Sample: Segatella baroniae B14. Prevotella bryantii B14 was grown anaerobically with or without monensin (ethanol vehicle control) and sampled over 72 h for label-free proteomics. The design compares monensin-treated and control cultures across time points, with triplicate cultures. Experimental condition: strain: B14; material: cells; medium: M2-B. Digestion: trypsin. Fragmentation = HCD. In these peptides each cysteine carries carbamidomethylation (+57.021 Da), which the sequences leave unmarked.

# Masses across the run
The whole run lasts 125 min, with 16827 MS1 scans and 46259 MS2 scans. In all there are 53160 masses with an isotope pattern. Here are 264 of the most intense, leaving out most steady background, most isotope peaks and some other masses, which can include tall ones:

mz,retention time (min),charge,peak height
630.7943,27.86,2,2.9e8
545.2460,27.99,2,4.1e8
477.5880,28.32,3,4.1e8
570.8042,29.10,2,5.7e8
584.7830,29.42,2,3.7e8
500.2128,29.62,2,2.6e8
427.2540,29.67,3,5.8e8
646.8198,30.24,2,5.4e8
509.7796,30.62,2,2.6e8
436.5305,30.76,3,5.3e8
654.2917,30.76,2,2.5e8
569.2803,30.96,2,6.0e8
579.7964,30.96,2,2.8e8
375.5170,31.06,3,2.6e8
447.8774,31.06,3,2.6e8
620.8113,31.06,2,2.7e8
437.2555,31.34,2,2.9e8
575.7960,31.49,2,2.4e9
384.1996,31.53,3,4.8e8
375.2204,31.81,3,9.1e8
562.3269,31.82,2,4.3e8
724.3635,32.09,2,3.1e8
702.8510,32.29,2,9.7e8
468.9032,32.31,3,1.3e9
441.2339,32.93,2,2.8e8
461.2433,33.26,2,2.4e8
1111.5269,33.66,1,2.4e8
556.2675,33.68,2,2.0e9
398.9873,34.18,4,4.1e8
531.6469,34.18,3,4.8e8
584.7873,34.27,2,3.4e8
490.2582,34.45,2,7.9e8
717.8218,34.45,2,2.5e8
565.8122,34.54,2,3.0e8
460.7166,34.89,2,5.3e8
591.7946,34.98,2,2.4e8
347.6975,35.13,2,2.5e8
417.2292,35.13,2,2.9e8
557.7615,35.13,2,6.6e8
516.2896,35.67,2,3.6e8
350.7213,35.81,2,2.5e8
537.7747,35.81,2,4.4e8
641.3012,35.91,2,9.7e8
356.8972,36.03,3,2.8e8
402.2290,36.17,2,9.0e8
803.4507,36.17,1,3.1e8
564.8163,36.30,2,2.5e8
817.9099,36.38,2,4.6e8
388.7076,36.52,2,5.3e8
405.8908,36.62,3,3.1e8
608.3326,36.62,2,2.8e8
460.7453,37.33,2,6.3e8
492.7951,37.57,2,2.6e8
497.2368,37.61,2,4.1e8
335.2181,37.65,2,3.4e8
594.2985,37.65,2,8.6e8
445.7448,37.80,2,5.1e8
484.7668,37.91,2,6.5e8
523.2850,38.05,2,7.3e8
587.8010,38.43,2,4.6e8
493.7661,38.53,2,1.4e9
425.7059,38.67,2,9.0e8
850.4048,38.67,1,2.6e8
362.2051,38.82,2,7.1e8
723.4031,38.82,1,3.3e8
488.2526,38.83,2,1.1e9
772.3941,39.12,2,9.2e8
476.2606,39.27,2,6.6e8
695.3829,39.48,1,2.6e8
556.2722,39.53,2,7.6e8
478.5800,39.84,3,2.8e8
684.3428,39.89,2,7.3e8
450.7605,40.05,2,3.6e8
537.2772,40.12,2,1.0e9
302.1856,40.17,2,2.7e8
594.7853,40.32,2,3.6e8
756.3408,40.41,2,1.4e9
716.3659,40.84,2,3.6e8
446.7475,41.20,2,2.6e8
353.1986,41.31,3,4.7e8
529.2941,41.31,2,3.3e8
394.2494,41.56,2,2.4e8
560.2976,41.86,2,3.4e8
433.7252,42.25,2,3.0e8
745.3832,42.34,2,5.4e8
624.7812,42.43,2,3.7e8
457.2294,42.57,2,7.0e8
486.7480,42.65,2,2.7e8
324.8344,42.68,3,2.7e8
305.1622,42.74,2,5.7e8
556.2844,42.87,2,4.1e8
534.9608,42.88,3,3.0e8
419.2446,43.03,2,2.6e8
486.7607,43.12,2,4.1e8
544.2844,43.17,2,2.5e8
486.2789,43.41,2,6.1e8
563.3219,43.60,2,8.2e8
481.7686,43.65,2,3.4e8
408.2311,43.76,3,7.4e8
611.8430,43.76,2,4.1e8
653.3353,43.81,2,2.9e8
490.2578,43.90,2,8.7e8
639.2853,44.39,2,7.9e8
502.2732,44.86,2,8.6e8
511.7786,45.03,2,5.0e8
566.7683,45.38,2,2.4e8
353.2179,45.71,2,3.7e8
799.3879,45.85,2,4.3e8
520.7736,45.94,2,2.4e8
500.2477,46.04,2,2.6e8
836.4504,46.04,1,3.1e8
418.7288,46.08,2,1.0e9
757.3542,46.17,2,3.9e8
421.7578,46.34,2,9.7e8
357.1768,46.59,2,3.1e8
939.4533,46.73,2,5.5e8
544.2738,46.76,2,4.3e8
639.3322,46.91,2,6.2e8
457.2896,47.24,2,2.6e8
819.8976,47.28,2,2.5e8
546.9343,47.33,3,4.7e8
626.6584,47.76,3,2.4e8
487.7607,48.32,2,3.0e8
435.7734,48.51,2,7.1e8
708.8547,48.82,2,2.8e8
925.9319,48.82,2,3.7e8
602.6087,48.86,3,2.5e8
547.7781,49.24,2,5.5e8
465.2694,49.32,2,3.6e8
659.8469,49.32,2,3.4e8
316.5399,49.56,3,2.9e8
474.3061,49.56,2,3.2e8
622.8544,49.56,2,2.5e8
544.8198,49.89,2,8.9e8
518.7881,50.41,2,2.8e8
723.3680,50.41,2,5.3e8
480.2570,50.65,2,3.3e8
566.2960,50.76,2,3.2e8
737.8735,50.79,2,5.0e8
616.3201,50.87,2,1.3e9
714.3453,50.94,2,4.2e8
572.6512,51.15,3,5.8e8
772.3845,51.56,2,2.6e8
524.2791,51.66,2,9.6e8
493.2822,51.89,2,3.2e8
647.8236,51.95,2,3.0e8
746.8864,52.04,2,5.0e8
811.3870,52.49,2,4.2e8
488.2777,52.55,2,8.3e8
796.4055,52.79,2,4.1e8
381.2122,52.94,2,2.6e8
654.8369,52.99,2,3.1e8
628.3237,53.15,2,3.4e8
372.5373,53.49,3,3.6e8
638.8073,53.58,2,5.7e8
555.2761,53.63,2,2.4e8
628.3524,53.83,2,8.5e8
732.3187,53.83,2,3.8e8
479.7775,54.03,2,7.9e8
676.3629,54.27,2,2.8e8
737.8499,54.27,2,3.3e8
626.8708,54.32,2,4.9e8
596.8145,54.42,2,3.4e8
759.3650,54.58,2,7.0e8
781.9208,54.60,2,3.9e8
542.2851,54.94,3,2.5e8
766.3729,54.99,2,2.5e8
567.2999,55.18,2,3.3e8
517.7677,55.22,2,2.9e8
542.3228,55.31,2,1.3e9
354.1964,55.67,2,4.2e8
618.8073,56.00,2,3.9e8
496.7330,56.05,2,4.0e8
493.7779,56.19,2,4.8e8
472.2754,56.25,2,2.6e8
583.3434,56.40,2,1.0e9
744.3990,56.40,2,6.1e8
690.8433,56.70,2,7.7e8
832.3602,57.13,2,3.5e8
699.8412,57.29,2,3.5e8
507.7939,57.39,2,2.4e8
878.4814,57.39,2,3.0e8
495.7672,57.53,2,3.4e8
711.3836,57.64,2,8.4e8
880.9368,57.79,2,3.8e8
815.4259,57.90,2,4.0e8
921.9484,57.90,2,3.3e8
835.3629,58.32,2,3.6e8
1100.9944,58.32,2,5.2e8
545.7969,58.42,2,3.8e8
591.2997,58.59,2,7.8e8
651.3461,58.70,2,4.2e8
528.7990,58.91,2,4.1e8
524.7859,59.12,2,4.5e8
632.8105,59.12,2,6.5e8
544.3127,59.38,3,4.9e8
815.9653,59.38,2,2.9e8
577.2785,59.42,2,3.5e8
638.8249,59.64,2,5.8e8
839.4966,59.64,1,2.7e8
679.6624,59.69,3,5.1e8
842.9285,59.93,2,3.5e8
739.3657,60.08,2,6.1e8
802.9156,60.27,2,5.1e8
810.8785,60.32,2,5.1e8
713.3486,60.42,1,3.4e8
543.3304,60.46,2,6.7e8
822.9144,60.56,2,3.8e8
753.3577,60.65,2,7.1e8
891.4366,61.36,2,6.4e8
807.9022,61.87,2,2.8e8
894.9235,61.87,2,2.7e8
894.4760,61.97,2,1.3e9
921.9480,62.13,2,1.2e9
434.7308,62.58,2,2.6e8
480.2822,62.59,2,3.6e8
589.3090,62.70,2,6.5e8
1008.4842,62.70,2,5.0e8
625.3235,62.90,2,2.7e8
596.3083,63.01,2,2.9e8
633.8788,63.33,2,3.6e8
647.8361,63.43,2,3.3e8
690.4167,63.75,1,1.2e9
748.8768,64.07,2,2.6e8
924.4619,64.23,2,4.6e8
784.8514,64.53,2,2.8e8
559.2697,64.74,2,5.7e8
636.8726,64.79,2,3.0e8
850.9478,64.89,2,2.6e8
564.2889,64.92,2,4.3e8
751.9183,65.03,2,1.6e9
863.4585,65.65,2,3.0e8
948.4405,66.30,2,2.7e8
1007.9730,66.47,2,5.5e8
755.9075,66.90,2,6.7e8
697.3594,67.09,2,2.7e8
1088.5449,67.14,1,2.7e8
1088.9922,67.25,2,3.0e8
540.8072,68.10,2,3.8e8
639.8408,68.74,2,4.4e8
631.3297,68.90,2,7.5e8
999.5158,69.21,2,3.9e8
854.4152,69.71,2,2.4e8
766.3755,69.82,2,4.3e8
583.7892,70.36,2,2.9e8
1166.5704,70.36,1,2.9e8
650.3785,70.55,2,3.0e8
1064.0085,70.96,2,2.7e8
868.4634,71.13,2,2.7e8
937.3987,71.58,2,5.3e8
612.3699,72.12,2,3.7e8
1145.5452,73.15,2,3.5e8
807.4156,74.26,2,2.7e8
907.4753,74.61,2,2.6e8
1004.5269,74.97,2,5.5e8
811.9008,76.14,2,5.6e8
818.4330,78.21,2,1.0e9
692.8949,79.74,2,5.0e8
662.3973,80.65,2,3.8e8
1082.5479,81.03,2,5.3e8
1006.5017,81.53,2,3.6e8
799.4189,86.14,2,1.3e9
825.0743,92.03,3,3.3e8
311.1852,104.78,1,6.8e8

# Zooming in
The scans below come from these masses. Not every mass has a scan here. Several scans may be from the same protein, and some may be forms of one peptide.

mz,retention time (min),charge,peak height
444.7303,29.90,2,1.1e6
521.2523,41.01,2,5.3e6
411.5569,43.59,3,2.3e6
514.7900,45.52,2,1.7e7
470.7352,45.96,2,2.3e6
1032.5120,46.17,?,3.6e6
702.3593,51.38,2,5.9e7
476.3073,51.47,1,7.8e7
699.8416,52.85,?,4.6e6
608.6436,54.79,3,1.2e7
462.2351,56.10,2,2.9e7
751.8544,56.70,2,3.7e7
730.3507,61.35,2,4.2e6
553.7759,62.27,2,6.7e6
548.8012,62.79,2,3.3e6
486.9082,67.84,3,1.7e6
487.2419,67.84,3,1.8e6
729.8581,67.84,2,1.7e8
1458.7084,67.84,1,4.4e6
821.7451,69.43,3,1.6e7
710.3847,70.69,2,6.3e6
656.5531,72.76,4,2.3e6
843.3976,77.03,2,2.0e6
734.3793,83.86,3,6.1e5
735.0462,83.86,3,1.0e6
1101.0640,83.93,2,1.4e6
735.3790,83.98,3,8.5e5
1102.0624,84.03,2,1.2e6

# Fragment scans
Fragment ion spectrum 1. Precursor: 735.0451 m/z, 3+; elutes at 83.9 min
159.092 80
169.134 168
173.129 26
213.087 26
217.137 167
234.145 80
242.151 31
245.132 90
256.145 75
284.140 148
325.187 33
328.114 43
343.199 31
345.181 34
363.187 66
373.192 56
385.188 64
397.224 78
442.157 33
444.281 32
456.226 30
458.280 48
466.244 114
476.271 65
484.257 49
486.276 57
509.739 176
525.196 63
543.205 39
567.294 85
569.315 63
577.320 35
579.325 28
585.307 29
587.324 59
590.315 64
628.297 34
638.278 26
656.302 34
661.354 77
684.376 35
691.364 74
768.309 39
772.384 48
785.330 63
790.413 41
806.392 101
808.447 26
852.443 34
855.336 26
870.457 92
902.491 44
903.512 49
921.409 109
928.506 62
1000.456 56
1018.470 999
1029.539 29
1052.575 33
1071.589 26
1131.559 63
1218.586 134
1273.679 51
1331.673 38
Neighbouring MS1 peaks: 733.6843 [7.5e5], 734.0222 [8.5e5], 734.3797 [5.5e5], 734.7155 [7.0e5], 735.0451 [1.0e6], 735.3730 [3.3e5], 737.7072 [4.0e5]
Leading candidate: LMAGITPWLSLPDDNTLESK picked at isotope +2, 0.99
Assignments: 159.092 (Imm-W), 213.087 (int PD), 217.137 (a2), 234.145 (y2), 242.151 (int AGI), 245.132 (b2), 256.145 (int PW-28), 284.140 (int PW), 328.114 (int PDD), 343.199 (int AGIT), 345.181 (y3-18), 363.187 (y3), 373.192 (b4), 385.188 (int TPW), 397.224 (int PWL), 442.157 (int PDDN), 458.280 (a5), 476.271 (y4), 484.257 (int PWLS), 486.276 (b5), 509.739 (y9(2+)), 543.205 (int PDDNT), 569.315 (b6-18), 577.320 (y5), 587.324 (b6), 684.376 (b7), 691.364 (y6), 806.392 (y7), 852.443 (b8-18), 870.457 (b8), 921.409 (y8), 1000.456 (y9-18), 1018.470 (y9), 1131.559 (y10), 1218.586 (y11), 1331.673 (y12)

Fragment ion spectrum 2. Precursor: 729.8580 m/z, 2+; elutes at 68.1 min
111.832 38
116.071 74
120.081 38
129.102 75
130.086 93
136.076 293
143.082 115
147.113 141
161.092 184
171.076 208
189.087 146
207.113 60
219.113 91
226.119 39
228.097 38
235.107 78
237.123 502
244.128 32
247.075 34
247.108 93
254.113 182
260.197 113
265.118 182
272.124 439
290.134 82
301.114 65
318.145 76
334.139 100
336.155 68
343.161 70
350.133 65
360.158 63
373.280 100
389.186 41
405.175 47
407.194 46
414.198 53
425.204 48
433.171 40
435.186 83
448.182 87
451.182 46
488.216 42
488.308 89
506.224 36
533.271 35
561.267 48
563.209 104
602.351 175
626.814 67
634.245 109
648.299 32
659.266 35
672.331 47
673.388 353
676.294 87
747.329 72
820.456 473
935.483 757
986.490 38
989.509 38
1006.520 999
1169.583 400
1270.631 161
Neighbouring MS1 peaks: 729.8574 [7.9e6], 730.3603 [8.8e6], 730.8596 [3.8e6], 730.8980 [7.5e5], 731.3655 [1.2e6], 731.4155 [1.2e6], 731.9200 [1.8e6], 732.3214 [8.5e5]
Leading candidate: TSTYADFANDIIK, 0.99
Assignments: 120.081 (Imm-F), 129.102 (y1-18), 130.086 (y1-17), 136.076 (Imm-Y), 147.113 (y1), 161.092 (a2), 171.076 (b2-18), 189.087 (b2), 207.113 (int YA-28), 219.113 (int FA), 235.107 (int YA), 237.123 (int TY-28), 247.108 (int TY-18), 260.197 (y2), 265.118 (int TY), 272.124 (b3-18), 290.134 (b3), 301.114 (int AND), 318.145 (int TYA-18), 334.139 (int ADF), 336.155 (int TYA), 343.161 (int NDI), 350.133 (int YAD), 373.280 (y3), 405.175 (int ADFA), 414.198 (int ANDI), 435.186 (b4-18), 448.182 (int DFAN), 451.182 (int TYAD), 488.308 (y4), 506.224 (b5-18), 602.351 (y5), 626.814 (y11-18(2+)), 673.388 (y6), 820.456 (y7), 935.483 (y8), 1006.520 (y9), 1169.583 (y10), 1270.631 (y11)

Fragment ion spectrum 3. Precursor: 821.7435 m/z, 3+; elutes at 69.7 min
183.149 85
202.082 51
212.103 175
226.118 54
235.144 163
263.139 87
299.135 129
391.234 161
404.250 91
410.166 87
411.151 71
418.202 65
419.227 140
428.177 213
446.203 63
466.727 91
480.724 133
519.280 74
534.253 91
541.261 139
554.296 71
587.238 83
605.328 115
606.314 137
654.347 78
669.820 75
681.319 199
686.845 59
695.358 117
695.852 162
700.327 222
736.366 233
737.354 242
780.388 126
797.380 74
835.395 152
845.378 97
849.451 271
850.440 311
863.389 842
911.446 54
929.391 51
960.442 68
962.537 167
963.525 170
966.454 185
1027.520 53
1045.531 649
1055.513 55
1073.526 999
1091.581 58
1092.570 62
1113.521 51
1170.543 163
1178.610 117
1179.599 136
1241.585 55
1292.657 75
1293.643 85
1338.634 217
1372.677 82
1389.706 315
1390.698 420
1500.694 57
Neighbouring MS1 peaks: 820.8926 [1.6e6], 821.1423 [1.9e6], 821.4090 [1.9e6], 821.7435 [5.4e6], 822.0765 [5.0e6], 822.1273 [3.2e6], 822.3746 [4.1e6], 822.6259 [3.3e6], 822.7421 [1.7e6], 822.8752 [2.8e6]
Leading candidate: no reliable match

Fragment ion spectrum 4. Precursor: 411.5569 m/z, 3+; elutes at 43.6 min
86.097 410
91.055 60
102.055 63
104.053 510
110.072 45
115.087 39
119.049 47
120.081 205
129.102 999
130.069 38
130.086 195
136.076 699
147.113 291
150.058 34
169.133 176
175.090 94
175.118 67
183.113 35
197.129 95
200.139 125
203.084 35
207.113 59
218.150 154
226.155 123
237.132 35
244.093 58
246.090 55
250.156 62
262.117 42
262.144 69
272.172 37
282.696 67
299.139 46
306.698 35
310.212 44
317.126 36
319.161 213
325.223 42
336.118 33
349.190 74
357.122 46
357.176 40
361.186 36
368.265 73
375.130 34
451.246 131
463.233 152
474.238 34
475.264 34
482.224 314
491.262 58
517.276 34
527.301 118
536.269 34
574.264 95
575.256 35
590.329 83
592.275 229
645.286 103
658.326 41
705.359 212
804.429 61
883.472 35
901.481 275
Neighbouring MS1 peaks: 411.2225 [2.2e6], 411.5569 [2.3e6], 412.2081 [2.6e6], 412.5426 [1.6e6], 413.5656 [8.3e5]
Leading candidate: MAKPVLENMAK picked at isotope +1, 0.99
Assignments: 86.097 (Imm-L/I), 102.055 (Imm-E), 104.053 (Imm-M), 129.102 (y1-18), 130.086 (y1-17), 147.113 (y1), 175.090 (a2), 200.139 (y2-18), 203.084 (b2), 218.150 (y2), 310.212 (int PVL), 317.126 (int NMA), 325.223 (int KPV), 349.190 (y3), 357.122 (int ENM-18), 357.176 (int LEN), 375.130 (int ENM), 451.246 (y8(2+)), 463.233 (y4), 527.301 (b5), 574.264 (y5-18), 592.275 (y5), 705.359 (y6), 804.429 (y7), 883.472 (b8), 901.481 (y8)

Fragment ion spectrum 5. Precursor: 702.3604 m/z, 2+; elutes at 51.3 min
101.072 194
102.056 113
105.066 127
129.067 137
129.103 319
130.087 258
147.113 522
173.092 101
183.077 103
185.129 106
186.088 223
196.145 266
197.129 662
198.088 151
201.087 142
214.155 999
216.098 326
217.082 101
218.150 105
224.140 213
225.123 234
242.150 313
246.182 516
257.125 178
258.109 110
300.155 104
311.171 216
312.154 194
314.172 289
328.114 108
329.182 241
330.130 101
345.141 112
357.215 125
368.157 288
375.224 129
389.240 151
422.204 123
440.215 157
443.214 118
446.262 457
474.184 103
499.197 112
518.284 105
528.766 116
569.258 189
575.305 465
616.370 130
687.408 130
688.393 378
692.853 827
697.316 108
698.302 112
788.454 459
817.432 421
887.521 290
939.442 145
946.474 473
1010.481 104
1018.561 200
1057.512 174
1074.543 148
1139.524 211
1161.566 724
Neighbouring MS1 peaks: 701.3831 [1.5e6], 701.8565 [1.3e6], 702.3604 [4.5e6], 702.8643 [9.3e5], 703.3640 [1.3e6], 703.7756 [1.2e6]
Leading candidate: EAGQMVTAGEVIAK, 0.99
Assignments: 101.072 (Imm-Q), 102.056 (a1), 129.103 (y1-18), 130.087 (y1-17), 147.113 (y1), 173.092 (a2), 183.077 (b2-18), 201.087 (b2), 218.150 (y2), 258.109 (b3), 368.157 (b4-18), 499.197 (b5-18), 616.370 (y6), 687.408 (y7), 788.454 (y8), 887.521 (y9), 1018.561 (y10)
Further peaks fit a co-eluting peptide: QLSQEEIEAEVK, 2+, precursor 701.86. Ions: 242.150 (b2), 246.182 (y2), 329.182 (b3), 375.224 (y3), 446.262 (y4), 575.305 (y5), 688.393 (y6), 817.432 (y7), 946.474 (y8), 1161.566 (y10)

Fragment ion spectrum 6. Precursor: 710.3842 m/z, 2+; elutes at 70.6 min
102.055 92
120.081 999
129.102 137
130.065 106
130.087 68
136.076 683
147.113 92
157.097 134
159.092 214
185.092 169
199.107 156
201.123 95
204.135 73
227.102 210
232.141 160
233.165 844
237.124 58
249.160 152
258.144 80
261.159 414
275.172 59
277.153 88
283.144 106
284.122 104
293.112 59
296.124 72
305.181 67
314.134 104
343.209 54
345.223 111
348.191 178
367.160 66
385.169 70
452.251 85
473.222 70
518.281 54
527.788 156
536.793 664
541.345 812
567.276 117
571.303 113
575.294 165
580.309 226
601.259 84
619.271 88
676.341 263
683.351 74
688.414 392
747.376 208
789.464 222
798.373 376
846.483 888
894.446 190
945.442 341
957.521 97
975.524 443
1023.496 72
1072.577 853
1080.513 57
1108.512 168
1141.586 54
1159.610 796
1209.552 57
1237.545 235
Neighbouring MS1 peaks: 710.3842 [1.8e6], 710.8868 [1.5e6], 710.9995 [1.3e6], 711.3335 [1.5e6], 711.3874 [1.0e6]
Leading candidate: FISPEGTFPVIGR, 0.99
Assignments: 102.055 (Imm-E), 120.081 (Imm-F), 157.097 (int SP-28), 185.092 (int SP), 199.107 (int PE-28), 201.123 (int IS), 227.102 (int PE), 232.141 (y2), 233.165 (a2), 261.159 (b2), 284.122 (int PEG), 296.124 (int SPE-18), 314.134 (int SPE), 345.223 (y3), 348.191 (b3), 385.169 (int PEGT), 527.788 (y10-18(2+)), 536.793 (y10(2+)), 541.345 (y5), 571.303 (y11-18(2+)), 580.309 (y11(2+)), 688.414 (y6), 789.464 (y7), 846.483 (y8), 957.521 (y9-18), 975.524 (y9), 1072.577 (y10), 1159.610 (y11)
Further peaks fit a co-eluting peptide: SVRPQDDFYEFATGGWQK, 3+, precursor 711.00. Ions: 147.113 (y1), 275.172 (y2), 343.209 (b3), 575.294 (y5), 676.341 (y6), 683.351 (b6), 747.376 (y7), 798.373 (b7), 894.446 (y8), 945.442 (b8), 1023.496 (y9), 1108.512 (b9), 1237.545 (b10)

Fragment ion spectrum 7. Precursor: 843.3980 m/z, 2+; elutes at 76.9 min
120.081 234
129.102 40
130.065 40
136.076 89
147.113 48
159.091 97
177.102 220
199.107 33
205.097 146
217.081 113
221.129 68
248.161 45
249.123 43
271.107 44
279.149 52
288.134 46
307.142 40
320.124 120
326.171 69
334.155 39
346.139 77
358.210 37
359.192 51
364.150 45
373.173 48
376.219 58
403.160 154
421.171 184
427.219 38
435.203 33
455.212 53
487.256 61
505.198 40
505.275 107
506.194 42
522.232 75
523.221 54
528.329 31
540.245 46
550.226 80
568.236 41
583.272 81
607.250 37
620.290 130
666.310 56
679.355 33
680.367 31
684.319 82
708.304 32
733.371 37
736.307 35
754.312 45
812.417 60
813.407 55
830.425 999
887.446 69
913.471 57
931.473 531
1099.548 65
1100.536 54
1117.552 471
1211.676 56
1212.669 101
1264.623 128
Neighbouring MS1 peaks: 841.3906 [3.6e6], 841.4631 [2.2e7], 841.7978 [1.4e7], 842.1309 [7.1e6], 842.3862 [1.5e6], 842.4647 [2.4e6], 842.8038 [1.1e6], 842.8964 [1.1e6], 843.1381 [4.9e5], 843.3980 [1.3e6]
Leading candidate: GFDTFWTPLDEQTK picked at isotope +1, 0.99
Assignments: 120.081 (Imm-F), 129.102 (y1-18), 147.113 (y1), 159.091 (Imm-W), 177.102 (a2), 199.107 (int TP), 205.097 (b2), 217.081 (int DT), 221.129 (int TF-28), 248.161 (y2), 249.123 (int TF), 288.134 (int WT), 320.124 (b3), 326.171 (int PLD), 334.155 (int FW), 346.139 (int FDT-18), 358.210 (y3-18), 359.192 (y3-17), 364.150 (int FDT), 376.219 (y3), 403.160 (b4-18), 421.171 (b4), 427.219 (int TPLD), 435.203 (int TFW), 455.212 (int PLDE), 487.256 (y4-18), 540.245 (a5), 550.226 (b5-18), 568.236 (b5), 583.272 (int PLDEQ), 620.290 (y5), 684.319 (int PLDEQT), 733.371 (y6), 736.307 (b6-18), 754.312 (b6), 812.417 (y7-18), 830.425 (y7), 913.471 (y8-18), 931.473 (y8), 1099.548 (y9-18), 1117.552 (y9), 1264.623 (y10)

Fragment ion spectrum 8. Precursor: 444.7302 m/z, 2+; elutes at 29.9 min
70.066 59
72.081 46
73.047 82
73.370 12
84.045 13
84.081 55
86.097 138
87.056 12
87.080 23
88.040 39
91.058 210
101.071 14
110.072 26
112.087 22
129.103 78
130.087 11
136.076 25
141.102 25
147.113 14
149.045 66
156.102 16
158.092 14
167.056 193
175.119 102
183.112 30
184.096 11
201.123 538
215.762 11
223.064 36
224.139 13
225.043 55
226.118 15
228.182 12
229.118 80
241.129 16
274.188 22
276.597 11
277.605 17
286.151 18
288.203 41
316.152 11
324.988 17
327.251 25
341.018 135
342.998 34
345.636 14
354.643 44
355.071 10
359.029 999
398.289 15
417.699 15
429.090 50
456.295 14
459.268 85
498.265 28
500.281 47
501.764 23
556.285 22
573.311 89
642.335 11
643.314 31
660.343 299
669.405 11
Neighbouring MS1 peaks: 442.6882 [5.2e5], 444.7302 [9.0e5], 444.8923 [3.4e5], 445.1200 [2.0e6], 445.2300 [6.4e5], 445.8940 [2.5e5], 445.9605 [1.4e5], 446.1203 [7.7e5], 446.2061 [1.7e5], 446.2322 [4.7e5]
Leading candidate: DLSNGQVR, 0.99
Assignments: 72.081 (Imm-V), 84.045 (Imm-Q-17), 86.097 (Imm-L/I), 87.056 (Imm-N), 88.040 (a1), 101.071 (Imm-Q), 112.087 (Imm-R-17), 158.092 (y1-17), 175.119 (y1), 201.123 (a2), 229.118 (b2), 274.188 (y2), 316.152 (b3), 459.268 (y4), 556.285 (y5-17), 573.311 (y5), 642.335 (y6-18), 643.314 (y6-17), 660.343 (y6)

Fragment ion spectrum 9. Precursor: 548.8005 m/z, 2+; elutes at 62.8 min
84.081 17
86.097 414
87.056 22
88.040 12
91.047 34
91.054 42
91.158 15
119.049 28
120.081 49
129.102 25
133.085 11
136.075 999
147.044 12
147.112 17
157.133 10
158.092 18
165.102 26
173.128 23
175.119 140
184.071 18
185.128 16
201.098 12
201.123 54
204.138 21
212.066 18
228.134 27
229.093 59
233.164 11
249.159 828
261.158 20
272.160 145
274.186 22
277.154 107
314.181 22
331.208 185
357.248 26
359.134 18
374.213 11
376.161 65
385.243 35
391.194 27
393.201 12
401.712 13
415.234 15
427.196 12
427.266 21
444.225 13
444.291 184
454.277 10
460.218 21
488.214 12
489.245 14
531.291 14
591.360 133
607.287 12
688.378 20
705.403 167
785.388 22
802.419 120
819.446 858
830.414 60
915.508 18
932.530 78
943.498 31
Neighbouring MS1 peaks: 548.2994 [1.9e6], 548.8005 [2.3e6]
Leading candidate: YINNFLGVR picked at isotope +1, 0.99
Assignments: 86.097 (Imm-L/I), 87.056 (Imm-N), 120.081 (Imm-F), 136.075 (Imm-Y), 158.092 (y1-17), 175.119 (y1), 201.098 (int NN-28), 228.134 (int IN), 229.093 (int NN), 233.164 (int FL-28), 249.159 (a2), 261.158 (int FL), 274.186 (y2), 277.154 (b2), 314.181 (y3-17), 331.208 (y3), 376.161 (int NNF), 391.194 (b3), 401.712 (y7-17(2+)), 427.266 (y4-17), 444.291 (y4), 488.214 (b4-17), 489.245 (int INNF), 591.360 (y5), 688.378 (y6-17), 705.403 (y6), 802.419 (y7-17), 819.446 (y7), 915.508 (y8-17), 932.530 (y8)

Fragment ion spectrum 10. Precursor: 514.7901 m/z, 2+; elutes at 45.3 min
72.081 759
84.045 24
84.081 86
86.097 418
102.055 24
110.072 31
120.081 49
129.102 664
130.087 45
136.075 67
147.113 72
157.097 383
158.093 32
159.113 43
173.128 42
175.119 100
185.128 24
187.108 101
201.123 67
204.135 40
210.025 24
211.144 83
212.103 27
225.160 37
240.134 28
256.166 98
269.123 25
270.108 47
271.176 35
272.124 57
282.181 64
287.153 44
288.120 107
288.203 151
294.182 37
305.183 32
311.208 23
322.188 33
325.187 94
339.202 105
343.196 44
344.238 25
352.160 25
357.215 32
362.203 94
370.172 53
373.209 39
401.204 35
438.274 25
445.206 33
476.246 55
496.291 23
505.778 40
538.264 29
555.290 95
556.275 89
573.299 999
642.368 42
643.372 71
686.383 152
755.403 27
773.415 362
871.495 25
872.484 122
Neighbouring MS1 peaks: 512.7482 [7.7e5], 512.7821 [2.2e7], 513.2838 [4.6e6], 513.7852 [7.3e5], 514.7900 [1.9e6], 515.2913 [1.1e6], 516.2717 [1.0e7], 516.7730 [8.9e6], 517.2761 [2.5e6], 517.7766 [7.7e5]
Leading candidate: no reliable match

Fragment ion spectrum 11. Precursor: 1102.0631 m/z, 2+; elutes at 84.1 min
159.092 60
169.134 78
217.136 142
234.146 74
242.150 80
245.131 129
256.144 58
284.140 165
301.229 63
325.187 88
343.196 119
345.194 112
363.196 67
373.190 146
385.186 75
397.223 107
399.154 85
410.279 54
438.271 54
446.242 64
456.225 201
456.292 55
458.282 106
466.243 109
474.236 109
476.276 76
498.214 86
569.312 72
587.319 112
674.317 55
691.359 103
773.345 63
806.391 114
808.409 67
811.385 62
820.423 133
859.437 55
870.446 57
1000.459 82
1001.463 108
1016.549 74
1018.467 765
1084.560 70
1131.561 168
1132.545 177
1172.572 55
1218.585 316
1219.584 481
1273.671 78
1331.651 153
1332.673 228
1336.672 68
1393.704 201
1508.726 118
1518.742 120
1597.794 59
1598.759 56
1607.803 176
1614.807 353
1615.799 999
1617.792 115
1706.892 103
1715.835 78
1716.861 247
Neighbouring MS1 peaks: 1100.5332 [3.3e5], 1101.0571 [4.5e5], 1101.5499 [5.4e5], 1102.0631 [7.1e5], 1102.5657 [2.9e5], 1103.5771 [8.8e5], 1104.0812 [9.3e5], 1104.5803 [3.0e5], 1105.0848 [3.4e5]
Leading candidate: LMAGITPWLSLPDDNTLESK picked at isotope +2, 0.99
Assignments: 159.092 (Imm-W), 217.136 (a2), 234.146 (y2), 242.150 (int AGI), 245.131 (b2), 343.196 (int AGIT), 345.194 (a4), 373.190 (b4), 385.186 (int TPW), 397.223 (int PWL), 476.276 (y4), 569.312 (b6-18), 587.319 (b6), 691.359 (y6), 806.391 (y7), 870.446 (b8), 1000.459 (y9-18), 1001.463 (y9-18 13C), 1018.467 (y9), 1131.561 (y10), 1218.585 (y11), 1219.584 (y11 13C), 1331.651 (y12), 1597.794 (y14-17), 1607.803 (b15-17), 1614.807 (y14), 1615.799 (y14 13C), 1715.835 (y15)

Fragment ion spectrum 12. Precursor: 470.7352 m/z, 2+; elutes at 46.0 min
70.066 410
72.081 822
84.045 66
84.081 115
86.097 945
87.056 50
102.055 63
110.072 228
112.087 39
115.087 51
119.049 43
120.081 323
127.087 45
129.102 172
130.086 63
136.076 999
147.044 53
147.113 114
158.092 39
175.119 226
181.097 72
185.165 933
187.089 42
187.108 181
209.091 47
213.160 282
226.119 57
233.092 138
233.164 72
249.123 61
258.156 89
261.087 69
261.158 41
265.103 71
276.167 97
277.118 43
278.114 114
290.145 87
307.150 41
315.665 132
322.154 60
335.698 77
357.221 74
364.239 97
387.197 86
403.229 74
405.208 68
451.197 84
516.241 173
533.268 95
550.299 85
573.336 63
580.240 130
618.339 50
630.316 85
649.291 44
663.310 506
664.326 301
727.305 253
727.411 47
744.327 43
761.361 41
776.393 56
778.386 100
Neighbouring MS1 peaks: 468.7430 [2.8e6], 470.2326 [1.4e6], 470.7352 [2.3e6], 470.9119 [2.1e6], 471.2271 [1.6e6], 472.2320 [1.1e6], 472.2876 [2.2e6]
Leading candidate: VLFEEM(+15.99)R picked at isotope +1, 0.80
Assignments: 72.081 (Imm-V), 84.045 (Imm-E-18), 86.097 (Imm-L/I), 102.055 (Imm-E), 112.087 (Imm-R-17), 120.081 (Imm-F), 158.092 (y1-17), 175.119 (y1), 185.165 (a2), 213.160 (b2), 233.164 (int LF-28), 249.123 (int FE-28), 258.156 (y2-64), 261.158 (int LF), 277.118 (int FE), 322.154 (y2), 387.197 (y3-64), 451.197 (y3), 516.241 (y4-64), 580.240 (y4), 663.310 (y5-64), 727.305 (y5), 776.393 (y6-64)

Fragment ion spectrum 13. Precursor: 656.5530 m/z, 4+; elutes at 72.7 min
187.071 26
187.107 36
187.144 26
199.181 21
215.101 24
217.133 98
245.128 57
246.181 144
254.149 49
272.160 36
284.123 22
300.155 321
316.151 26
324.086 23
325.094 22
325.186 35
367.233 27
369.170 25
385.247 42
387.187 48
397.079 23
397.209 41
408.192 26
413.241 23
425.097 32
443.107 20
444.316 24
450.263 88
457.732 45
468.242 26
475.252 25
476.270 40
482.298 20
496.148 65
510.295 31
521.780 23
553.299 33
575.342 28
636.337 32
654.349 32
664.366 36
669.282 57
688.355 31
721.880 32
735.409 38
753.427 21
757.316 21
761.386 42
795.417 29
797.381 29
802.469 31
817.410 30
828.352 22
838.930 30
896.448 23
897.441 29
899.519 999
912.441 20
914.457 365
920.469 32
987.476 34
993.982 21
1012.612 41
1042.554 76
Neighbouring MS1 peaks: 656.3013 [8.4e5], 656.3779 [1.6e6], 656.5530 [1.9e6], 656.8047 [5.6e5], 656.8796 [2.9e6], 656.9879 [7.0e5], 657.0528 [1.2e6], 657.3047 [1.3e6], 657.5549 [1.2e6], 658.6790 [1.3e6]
Leading candidate: no confident match
Several fragments fit a peptide of similar m/z: ADLIPNLVETVK, 2+, precursor 656.38. Ions: 187.071 (b2), 246.181 (y2), 300.155 (b3), 413.241 (b4), 476.270 (y4), 510.295 (b5), 575.342 (y5), 802.469 (y7), 899.519 (y8)

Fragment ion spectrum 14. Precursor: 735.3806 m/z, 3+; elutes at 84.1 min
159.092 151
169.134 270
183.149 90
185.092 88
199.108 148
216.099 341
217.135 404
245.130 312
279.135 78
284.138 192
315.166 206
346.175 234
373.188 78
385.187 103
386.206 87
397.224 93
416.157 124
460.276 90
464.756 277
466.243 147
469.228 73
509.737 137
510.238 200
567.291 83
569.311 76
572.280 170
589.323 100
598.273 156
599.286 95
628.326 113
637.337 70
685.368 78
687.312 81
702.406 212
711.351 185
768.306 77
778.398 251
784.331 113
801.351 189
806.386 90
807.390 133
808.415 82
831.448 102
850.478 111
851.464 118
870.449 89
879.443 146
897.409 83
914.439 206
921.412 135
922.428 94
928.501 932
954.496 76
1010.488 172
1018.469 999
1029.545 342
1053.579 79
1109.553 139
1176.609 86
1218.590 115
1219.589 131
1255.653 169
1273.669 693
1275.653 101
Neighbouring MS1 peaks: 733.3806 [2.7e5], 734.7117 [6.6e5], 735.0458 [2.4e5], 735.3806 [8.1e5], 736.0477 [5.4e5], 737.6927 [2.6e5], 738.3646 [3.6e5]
Leading candidate: LMAGITPWLSLPDDNTLESK picked at isotope +3, 0.90
Assignments: 159.092 (Imm-W), 217.135 (a2), 245.130 (b2), 373.188 (b4), 385.187 (int TPW), 397.224 (int PWL), 509.737 (y9(2+)), 510.238 (y9(2+) 13C), 569.311 (b6-18), 806.386 (y7), 807.390 (y7 13C), 870.449 (b8), 921.412 (y8), 1018.469 (y9), 1218.590 (y11), 1219.589 (y11 13C)

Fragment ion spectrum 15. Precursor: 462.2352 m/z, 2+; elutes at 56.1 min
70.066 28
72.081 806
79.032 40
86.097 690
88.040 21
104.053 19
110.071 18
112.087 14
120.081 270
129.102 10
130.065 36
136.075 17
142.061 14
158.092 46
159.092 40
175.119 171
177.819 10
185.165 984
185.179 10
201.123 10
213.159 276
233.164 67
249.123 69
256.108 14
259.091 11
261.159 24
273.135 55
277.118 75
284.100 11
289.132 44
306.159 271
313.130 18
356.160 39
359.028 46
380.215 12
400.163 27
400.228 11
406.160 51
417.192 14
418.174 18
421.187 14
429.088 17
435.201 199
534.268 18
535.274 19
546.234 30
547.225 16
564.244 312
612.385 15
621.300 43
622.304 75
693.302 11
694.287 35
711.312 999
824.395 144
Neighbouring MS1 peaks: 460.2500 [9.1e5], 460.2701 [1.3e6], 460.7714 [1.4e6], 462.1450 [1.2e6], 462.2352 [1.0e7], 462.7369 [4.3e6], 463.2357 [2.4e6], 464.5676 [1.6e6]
Leading candidate: VLFEEMR, 0.99
Assignments: 72.081 (Imm-V), 86.097 (Imm-L/I), 104.053 (Imm-M), 112.087 (Imm-R-17), 120.081 (Imm-F), 158.092 (y1-17), 175.119 (y1), 185.165 (a2), 213.159 (b2), 233.164 (int LF-28), 249.123 (int FE-28), 259.091 (int EE), 261.159 (int LF), 277.118 (int FE), 289.132 (y2-17), 306.159 (y2), 356.160 (y5(2+)), 406.160 (int FEE), 417.192 (y3-18), 418.174 (y3-17), 435.201 (y3), 546.234 (y4-18), 564.244 (y4), 693.302 (y5-18), 694.287 (y5-17), 711.312 (y5), 824.395 (y6)

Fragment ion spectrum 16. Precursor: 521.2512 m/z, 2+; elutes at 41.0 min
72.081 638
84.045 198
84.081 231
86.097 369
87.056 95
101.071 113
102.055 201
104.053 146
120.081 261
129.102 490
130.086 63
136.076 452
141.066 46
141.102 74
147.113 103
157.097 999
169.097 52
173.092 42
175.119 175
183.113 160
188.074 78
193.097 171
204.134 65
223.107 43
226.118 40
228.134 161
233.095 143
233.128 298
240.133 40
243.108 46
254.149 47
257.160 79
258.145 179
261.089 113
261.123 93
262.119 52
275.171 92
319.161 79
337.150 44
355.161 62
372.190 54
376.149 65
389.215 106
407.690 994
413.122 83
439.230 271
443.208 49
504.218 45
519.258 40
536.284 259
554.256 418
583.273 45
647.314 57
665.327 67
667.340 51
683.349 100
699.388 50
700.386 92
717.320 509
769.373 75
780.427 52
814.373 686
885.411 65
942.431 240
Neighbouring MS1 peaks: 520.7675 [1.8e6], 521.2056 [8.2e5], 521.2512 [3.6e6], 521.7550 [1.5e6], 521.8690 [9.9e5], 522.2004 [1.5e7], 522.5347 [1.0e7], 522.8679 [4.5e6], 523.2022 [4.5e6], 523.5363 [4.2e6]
Leading candidate: VGAPYDTYR, 0.99
Assignments: 72.081 (Imm-V), 129.102 (a2), 136.076 (Imm-Y), 141.102 (int AP-28), 157.097 (b2), 169.097 (int AP), 175.119 (y1), 226.118 (int GAP), 228.134 (b3), 233.128 (int PY-28), 261.123 (int PY), 376.149 (int PYD), 407.690 (y6(2+)), 439.230 (y3), 443.208 (y7(2+)), 554.256 (y4), 717.320 (y5), 814.373 (y6), 885.411 (y7), 942.431 (y8)

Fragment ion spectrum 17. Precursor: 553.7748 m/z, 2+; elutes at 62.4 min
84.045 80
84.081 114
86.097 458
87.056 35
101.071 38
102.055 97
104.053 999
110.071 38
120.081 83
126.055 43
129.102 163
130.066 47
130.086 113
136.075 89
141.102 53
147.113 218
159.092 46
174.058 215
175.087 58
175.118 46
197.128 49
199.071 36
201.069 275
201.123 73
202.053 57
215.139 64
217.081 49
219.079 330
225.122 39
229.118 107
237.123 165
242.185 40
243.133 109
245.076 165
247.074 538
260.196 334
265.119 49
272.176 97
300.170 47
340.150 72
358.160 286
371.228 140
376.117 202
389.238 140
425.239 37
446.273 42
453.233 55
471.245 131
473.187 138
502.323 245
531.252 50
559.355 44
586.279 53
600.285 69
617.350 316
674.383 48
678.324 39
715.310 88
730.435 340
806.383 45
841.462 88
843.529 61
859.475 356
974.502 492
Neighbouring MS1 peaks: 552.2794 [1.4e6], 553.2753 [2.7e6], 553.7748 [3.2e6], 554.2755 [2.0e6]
Leading candidate: MDELDLELK picked at isotope +1, 0.99
Assignments: 84.045 (Imm-E-18), 84.081 (Imm-K-17), 86.097 (Imm-L/I), 102.055 (Imm-E), 104.053 (Imm-M), 129.102 (y1-18), 130.086 (y1-17), 147.113 (y1), 201.123 (int LD-28), 215.139 (int EL-28), 217.081 (int DE-28), 219.079 (a2), 225.122 (int EL-18), 229.118 (int LD), 242.185 (y2-18), 243.133 (int EL), 245.076 (int DE), 247.074 (b2), 260.196 (y2), 300.170 (y5-18(2+)), 340.150 (int DEL-18), 358.160 (int DEL), 371.228 (y3-18), 376.117 (b3), 389.238 (y3), 471.245 (int ELDL), 473.187 (int DELD), 502.323 (y4), 617.350 (y5), 730.435 (y6), 841.462 (y7-18), 859.475 (y7), 974.502 (y8)

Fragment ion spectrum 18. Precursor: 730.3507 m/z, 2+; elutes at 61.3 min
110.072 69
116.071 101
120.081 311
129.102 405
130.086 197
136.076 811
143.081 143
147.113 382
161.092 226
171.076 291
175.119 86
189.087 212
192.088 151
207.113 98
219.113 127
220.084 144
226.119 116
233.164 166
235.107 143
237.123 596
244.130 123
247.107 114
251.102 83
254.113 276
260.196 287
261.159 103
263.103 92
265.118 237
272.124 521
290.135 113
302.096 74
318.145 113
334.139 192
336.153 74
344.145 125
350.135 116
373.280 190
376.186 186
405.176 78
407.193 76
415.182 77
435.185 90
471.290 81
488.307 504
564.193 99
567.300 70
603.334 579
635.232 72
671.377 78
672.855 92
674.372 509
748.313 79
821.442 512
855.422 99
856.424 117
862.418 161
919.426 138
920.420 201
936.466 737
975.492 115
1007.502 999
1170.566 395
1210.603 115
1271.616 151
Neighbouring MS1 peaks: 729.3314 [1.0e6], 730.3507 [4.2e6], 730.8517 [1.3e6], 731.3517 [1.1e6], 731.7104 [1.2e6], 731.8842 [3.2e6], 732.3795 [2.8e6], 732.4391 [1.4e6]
Against scan 2, the neutral mass is about 0.99 Da heavier. The peaks in common include that scan's b2, b3, y1, y2, y3 and y4. Shifted by that mass: scan 2's y5 to 603.334, y6 to 674.372, y7 to 821.442, y8 to 936.466, y9 to 1007.502.
Leading candidate: TSTYADFAN(+0.98)DIIK, 0.99
Assignments: 120.081 (Imm-F), 129.102 (y1-18), 130.086 (y1-17), 136.076 (Imm-Y), 147.113 (y1), 161.092 (a2), 171.076 (b2-18), 189.087 (b2), 207.113 (int YA-28), 219.113 (int FA), 235.107 (int YA), 237.123 (int TY-28), 247.107 (int TY-18), 260.196 (y2), 263.103 (int DF), 265.118 (int TY), 272.124 (b3-18), 290.135 (b3), 302.096 (int AN(+0.98)D), 318.145 (int TYA-18), 334.139 (int ADF), 336.153 (int TYA), 344.145 (int N(+0.98)DI), 350.135 (int YAD), 373.280 (y3), 405.176 (int ADFA), 415.182 (int AN(+0.98)DI), 435.185 (b4-18), 488.307 (y4), 603.334 (y5), 674.372 (y6), 821.442 (y7), 936.466 (y8), 1007.502 (y9), 1170.566 (y10), 1271.616 (y11)

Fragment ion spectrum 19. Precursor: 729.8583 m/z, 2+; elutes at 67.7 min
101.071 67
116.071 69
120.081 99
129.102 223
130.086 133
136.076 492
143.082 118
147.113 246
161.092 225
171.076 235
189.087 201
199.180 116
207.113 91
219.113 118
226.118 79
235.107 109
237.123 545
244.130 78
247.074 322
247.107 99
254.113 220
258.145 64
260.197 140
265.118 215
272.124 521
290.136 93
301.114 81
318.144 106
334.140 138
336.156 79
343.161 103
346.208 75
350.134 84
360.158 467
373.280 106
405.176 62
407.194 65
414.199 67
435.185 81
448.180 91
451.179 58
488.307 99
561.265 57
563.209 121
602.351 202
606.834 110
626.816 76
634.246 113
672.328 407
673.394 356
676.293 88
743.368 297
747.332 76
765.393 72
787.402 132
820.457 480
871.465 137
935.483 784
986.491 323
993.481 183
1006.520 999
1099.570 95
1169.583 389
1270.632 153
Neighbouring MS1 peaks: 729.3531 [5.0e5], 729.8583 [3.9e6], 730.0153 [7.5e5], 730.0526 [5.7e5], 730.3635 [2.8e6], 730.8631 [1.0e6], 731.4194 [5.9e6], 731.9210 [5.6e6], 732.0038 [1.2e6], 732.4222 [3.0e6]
Same precursor as scan 2 and at about the same time. The peaks in common include scan 2's y4, y5, y6, y7, y8, y9, y10 and y11.
Leading candidate: TSTYADFANDIIK, 0.99
Assignments: 120.081 (Imm-F), 129.102 (y1-18), 130.086 (y1-17), 136.076 (Imm-Y), 147.113 (y1), 161.092 (a2), 171.076 (b2-18), 189.087 (b2), 207.113 (int YA-28), 219.113 (int FA), 235.107 (int YA), 237.123 (int TY-28), 247.107 (int TY-18), 260.197 (y2), 265.118 (int TY), 272.124 (b3-18), 290.136 (b3), 301.114 (int AND), 318.144 (int TYA-18), 334.140 (int ADF), 336.156 (int TYA), 343.161 (int NDI), 350.134 (int YAD), 373.280 (y3), 405.176 (int ADFA), 414.199 (int ANDI), 435.185 (b4-18), 448.180 (int DFAN), 451.179 (int TYAD), 488.307 (y4), 602.351 (y5), 626.816 (y11-18(2+)), 673.394 (y6), 820.457 (y7), 935.483 (y8), 1006.520 (y9), 1169.583 (y10), 1270.632 (y11)

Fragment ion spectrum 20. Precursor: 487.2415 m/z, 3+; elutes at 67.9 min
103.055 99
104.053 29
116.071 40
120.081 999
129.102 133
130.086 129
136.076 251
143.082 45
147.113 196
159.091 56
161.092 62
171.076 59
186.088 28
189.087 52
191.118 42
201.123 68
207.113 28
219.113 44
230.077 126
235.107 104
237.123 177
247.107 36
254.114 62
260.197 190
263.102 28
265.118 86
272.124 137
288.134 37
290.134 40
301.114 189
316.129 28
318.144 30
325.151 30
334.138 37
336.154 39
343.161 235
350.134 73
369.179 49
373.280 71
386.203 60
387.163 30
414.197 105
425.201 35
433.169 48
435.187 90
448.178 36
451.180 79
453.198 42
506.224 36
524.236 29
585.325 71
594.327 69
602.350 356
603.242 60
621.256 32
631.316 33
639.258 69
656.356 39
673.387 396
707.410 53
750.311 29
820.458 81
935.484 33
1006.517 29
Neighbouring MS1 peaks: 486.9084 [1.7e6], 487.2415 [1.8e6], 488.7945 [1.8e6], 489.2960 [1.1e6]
Leading candidate: TSTYADFANDIIK picked at isotope +1, 0.99
Assignments: 120.081 (Imm-F), 129.102 (y1-18), 130.086 (y1-17), 136.076 (Imm-Y), 147.113 (y1), 161.092 (a2), 171.076 (b2-18), 186.088 (int AN), 189.087 (b2), 191.118 (int FA-28), 207.113 (int YA-28), 219.113 (int FA), 230.077 (int ND), 235.107 (int YA), 237.123 (int TY-28), 247.107 (int TY-18), 260.197 (y2), 263.102 (int DF), 265.118 (int TY), 272.124 (b3-18), 290.134 (b3), 301.114 (int AND), 318.144 (int TYA-18), 334.138 (int ADF), 336.154 (int TYA), 343.161 (int NDI), 350.134 (int YAD), 373.280 (y3), 414.197 (int ANDI), 425.201 (a4), 435.187 (b4-18), 451.180 (int TYAD), 453.198 (b4), 506.224 (b5-18), 524.236 (b5), 585.325 (y5-17), 602.350 (y5), 621.256 (b6-18), 639.258 (b6), 656.356 (y6-17), 673.387 (y6), 820.458 (y7), 935.484 (y8), 1006.517 (y9)

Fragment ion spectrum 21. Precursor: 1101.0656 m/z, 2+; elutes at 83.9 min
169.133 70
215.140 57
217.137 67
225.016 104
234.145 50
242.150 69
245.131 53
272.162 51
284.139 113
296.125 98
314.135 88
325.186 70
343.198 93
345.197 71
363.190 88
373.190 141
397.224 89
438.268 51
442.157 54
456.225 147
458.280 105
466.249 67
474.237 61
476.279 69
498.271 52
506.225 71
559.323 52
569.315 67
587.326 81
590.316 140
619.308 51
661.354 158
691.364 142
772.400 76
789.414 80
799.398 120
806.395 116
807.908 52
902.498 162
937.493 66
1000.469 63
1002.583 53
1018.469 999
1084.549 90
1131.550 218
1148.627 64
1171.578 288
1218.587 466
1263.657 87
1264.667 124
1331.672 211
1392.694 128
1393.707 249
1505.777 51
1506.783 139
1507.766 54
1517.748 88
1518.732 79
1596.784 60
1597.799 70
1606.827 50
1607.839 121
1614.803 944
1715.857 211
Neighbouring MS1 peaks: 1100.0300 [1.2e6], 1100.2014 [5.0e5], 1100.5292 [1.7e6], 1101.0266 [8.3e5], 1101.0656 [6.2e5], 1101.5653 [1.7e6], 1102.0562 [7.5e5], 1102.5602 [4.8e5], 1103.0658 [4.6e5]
Leading candidate: LMAGITPWLSLPDDNTLESK, 0.98
Assignments: 215.140 (int IT), 217.137 (a2), 234.145 (y2), 242.150 (int AGI), 245.131 (b2), 272.162 (int GIT), 284.139 (int PW), 343.198 (int AGIT), 345.197 (a4), 363.190 (y3), 373.190 (b4), 397.224 (int PWL), 442.157 (int PDDN), 476.279 (y4), 498.271 (int ITPW), 569.315 (b6-18), 587.326 (b6), 691.364 (y6), 799.398 (y14-17(2+)), 806.395 (y7), 807.908 (y14(2+)), 1000.469 (y9-18), 1018.469 (y9), 1131.550 (y10), 1218.587 (y11), 1331.672 (y12), 1517.748 (y13), 1596.784 (y14-18), 1597.799 (y14-17), 1614.803 (y14), 1715.857 (y15)
Further peaks fit a co-eluting peptide: YADNETIEDFVLQAGGLTDK, 2+, precursor 1100.03. Ions: 590.316 (y6), 661.354 (y7), 789.414 (y8), 902.498 (y9), 1148.627 (y11), 1263.657 (y12), 1606.827 (y15)

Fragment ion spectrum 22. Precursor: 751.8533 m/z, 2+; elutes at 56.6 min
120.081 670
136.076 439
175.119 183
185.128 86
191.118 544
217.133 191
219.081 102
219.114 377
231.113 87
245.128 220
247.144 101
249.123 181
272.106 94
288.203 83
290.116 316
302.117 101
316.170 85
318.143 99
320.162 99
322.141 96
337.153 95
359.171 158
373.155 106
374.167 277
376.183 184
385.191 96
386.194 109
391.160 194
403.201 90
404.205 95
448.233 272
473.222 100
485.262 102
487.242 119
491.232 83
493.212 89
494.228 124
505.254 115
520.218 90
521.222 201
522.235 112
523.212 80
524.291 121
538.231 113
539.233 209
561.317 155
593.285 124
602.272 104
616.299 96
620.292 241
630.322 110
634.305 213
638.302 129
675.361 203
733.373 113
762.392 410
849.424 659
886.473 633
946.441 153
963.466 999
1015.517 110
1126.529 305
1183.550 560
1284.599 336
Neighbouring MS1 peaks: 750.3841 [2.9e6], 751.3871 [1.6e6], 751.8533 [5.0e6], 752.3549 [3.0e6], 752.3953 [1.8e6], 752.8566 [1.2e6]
Leading candidate: AFTGYNSSNLCLR, 0.99
Assignments: 120.081 (Imm-F), 136.076 (Imm-Y), 175.119 (y1), 191.118 (a2), 219.114 (b2), 231.113 (int FT-18), 249.123 (int FT), 288.203 (y2), 320.162 (b3), 322.141 (int TGY), 359.171 (b4-18), 448.233 (y3), 522.235 (b5-18), 561.317 (y4), 675.361 (y5), 762.392 (y6), 849.424 (y7), 946.441 (y8-17), 963.466 (y8), 1126.529 (y9), 1183.550 (y10), 1284.599 (y11)

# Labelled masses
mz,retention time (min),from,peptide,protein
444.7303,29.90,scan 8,DLSNGQVR,DUF2264 domain-containing protein (D8DTK6)
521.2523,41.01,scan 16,VGAPYDTYR,DUF2264 domain-containing protein (D8DTK6)
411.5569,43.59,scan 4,MAKPVLENMAK picked at isotope +1,DUF2264 domain-containing protein (D8DTK6)
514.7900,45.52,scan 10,unknown,-
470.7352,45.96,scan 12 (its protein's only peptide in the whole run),VLFEEM(+15.99)R picked at isotope +1 (uncertain),"Periplasmic heavy metal sensor (D8DWE1), if the peptide is right (rests on one peptide)"
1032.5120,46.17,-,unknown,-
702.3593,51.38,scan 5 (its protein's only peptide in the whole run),EAGQMVTAGEVIAK,Membrane fusion efflux protein (D8DTD1) (rests on one peptide)
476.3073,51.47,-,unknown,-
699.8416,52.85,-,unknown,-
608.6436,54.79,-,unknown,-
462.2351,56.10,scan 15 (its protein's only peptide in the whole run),VLFEEMR,Periplasmic heavy metal sensor (D8DWE1) (rests on one peptide)
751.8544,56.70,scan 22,AFTGYNSSNLCLR,Putative lipoprotein (D8DUU5)
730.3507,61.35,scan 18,TSTYADFAN(+0.98)DIIK,Putative lipoprotein (D8DUU5)
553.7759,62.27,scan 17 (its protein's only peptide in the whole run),MDELDLELK picked at isotope +1,Periplasmic heavy metal sensor (D8DWE1) (rests on one peptide)
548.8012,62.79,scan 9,YINNFLGVR picked at isotope +1,DUF2264 domain-containing protein (D8DTK6)
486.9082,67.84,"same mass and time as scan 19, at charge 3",TSTYADFANDIIK,Putative lipoprotein (D8DUU5)
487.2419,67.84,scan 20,TSTYADFANDIIK picked at isotope +1,Putative lipoprotein (D8DUU5)
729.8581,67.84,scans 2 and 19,TSTYADFANDIIK,Putative lipoprotein (D8DUU5)
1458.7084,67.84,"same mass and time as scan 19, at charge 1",TSTYADFANDIIK,Putative lipoprotein (D8DUU5)
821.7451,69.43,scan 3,unknown,-
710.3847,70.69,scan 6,FISPEGTFPVIGR,DUF2264 domain-containing protein (D8DTK6)
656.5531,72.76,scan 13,unknown,-
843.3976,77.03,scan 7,GFDTFWTPLDEQTK picked at isotope +1,DUF2264 domain-containing protein (D8DTK6)
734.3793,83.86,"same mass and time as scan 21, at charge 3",LMAGITPWLSLPDDNTLESK,DUF2264 domain-containing protein (D8DTK6)
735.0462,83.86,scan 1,LMAGITPWLSLPDDNTLESK picked at isotope +2,DUF2264 domain-containing protein (D8DTK6)
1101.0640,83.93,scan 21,LMAGITPWLSLPDDNTLESK,DUF2264 domain-containing protein (D8DTK6)
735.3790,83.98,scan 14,LMAGITPWLSLPDDNTLESK picked at isotope +3,DUF2264 domain-containing protein (D8DTK6)
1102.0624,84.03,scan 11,LMAGITPWLSLPDDNTLESK picked at isotope +2,DUF2264 domain-containing protein (D8DTK6)

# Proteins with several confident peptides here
- Scans 1, 4, 6, 7, 8, 9, 11, 14, 16 and 21: 7 peptides of DUF2264 domain-containing protein (PBR_1257, D8DTK6, Segatella baroniae). These scans cover residues 1-11, 42-61, 108-121, 124-132, 155-163, 240-252 and 276-283 of its 380 residues.
- Scans 2, 18, 19, 20 and 22: 2 peptides of Putative lipoprotein (PBR_1848, D8DUU5, Segatella baroniae). These scans cover residues 231-256 of its 284 residues.
- Scans 15 and 17: 2 peptides of Periplasmic heavy metal sensor (PBR_1973, D8DWE1, Segatella baroniae). These scans cover residues 70-76 and 96-104 of its 149 residues. Scan 12 may belong here too.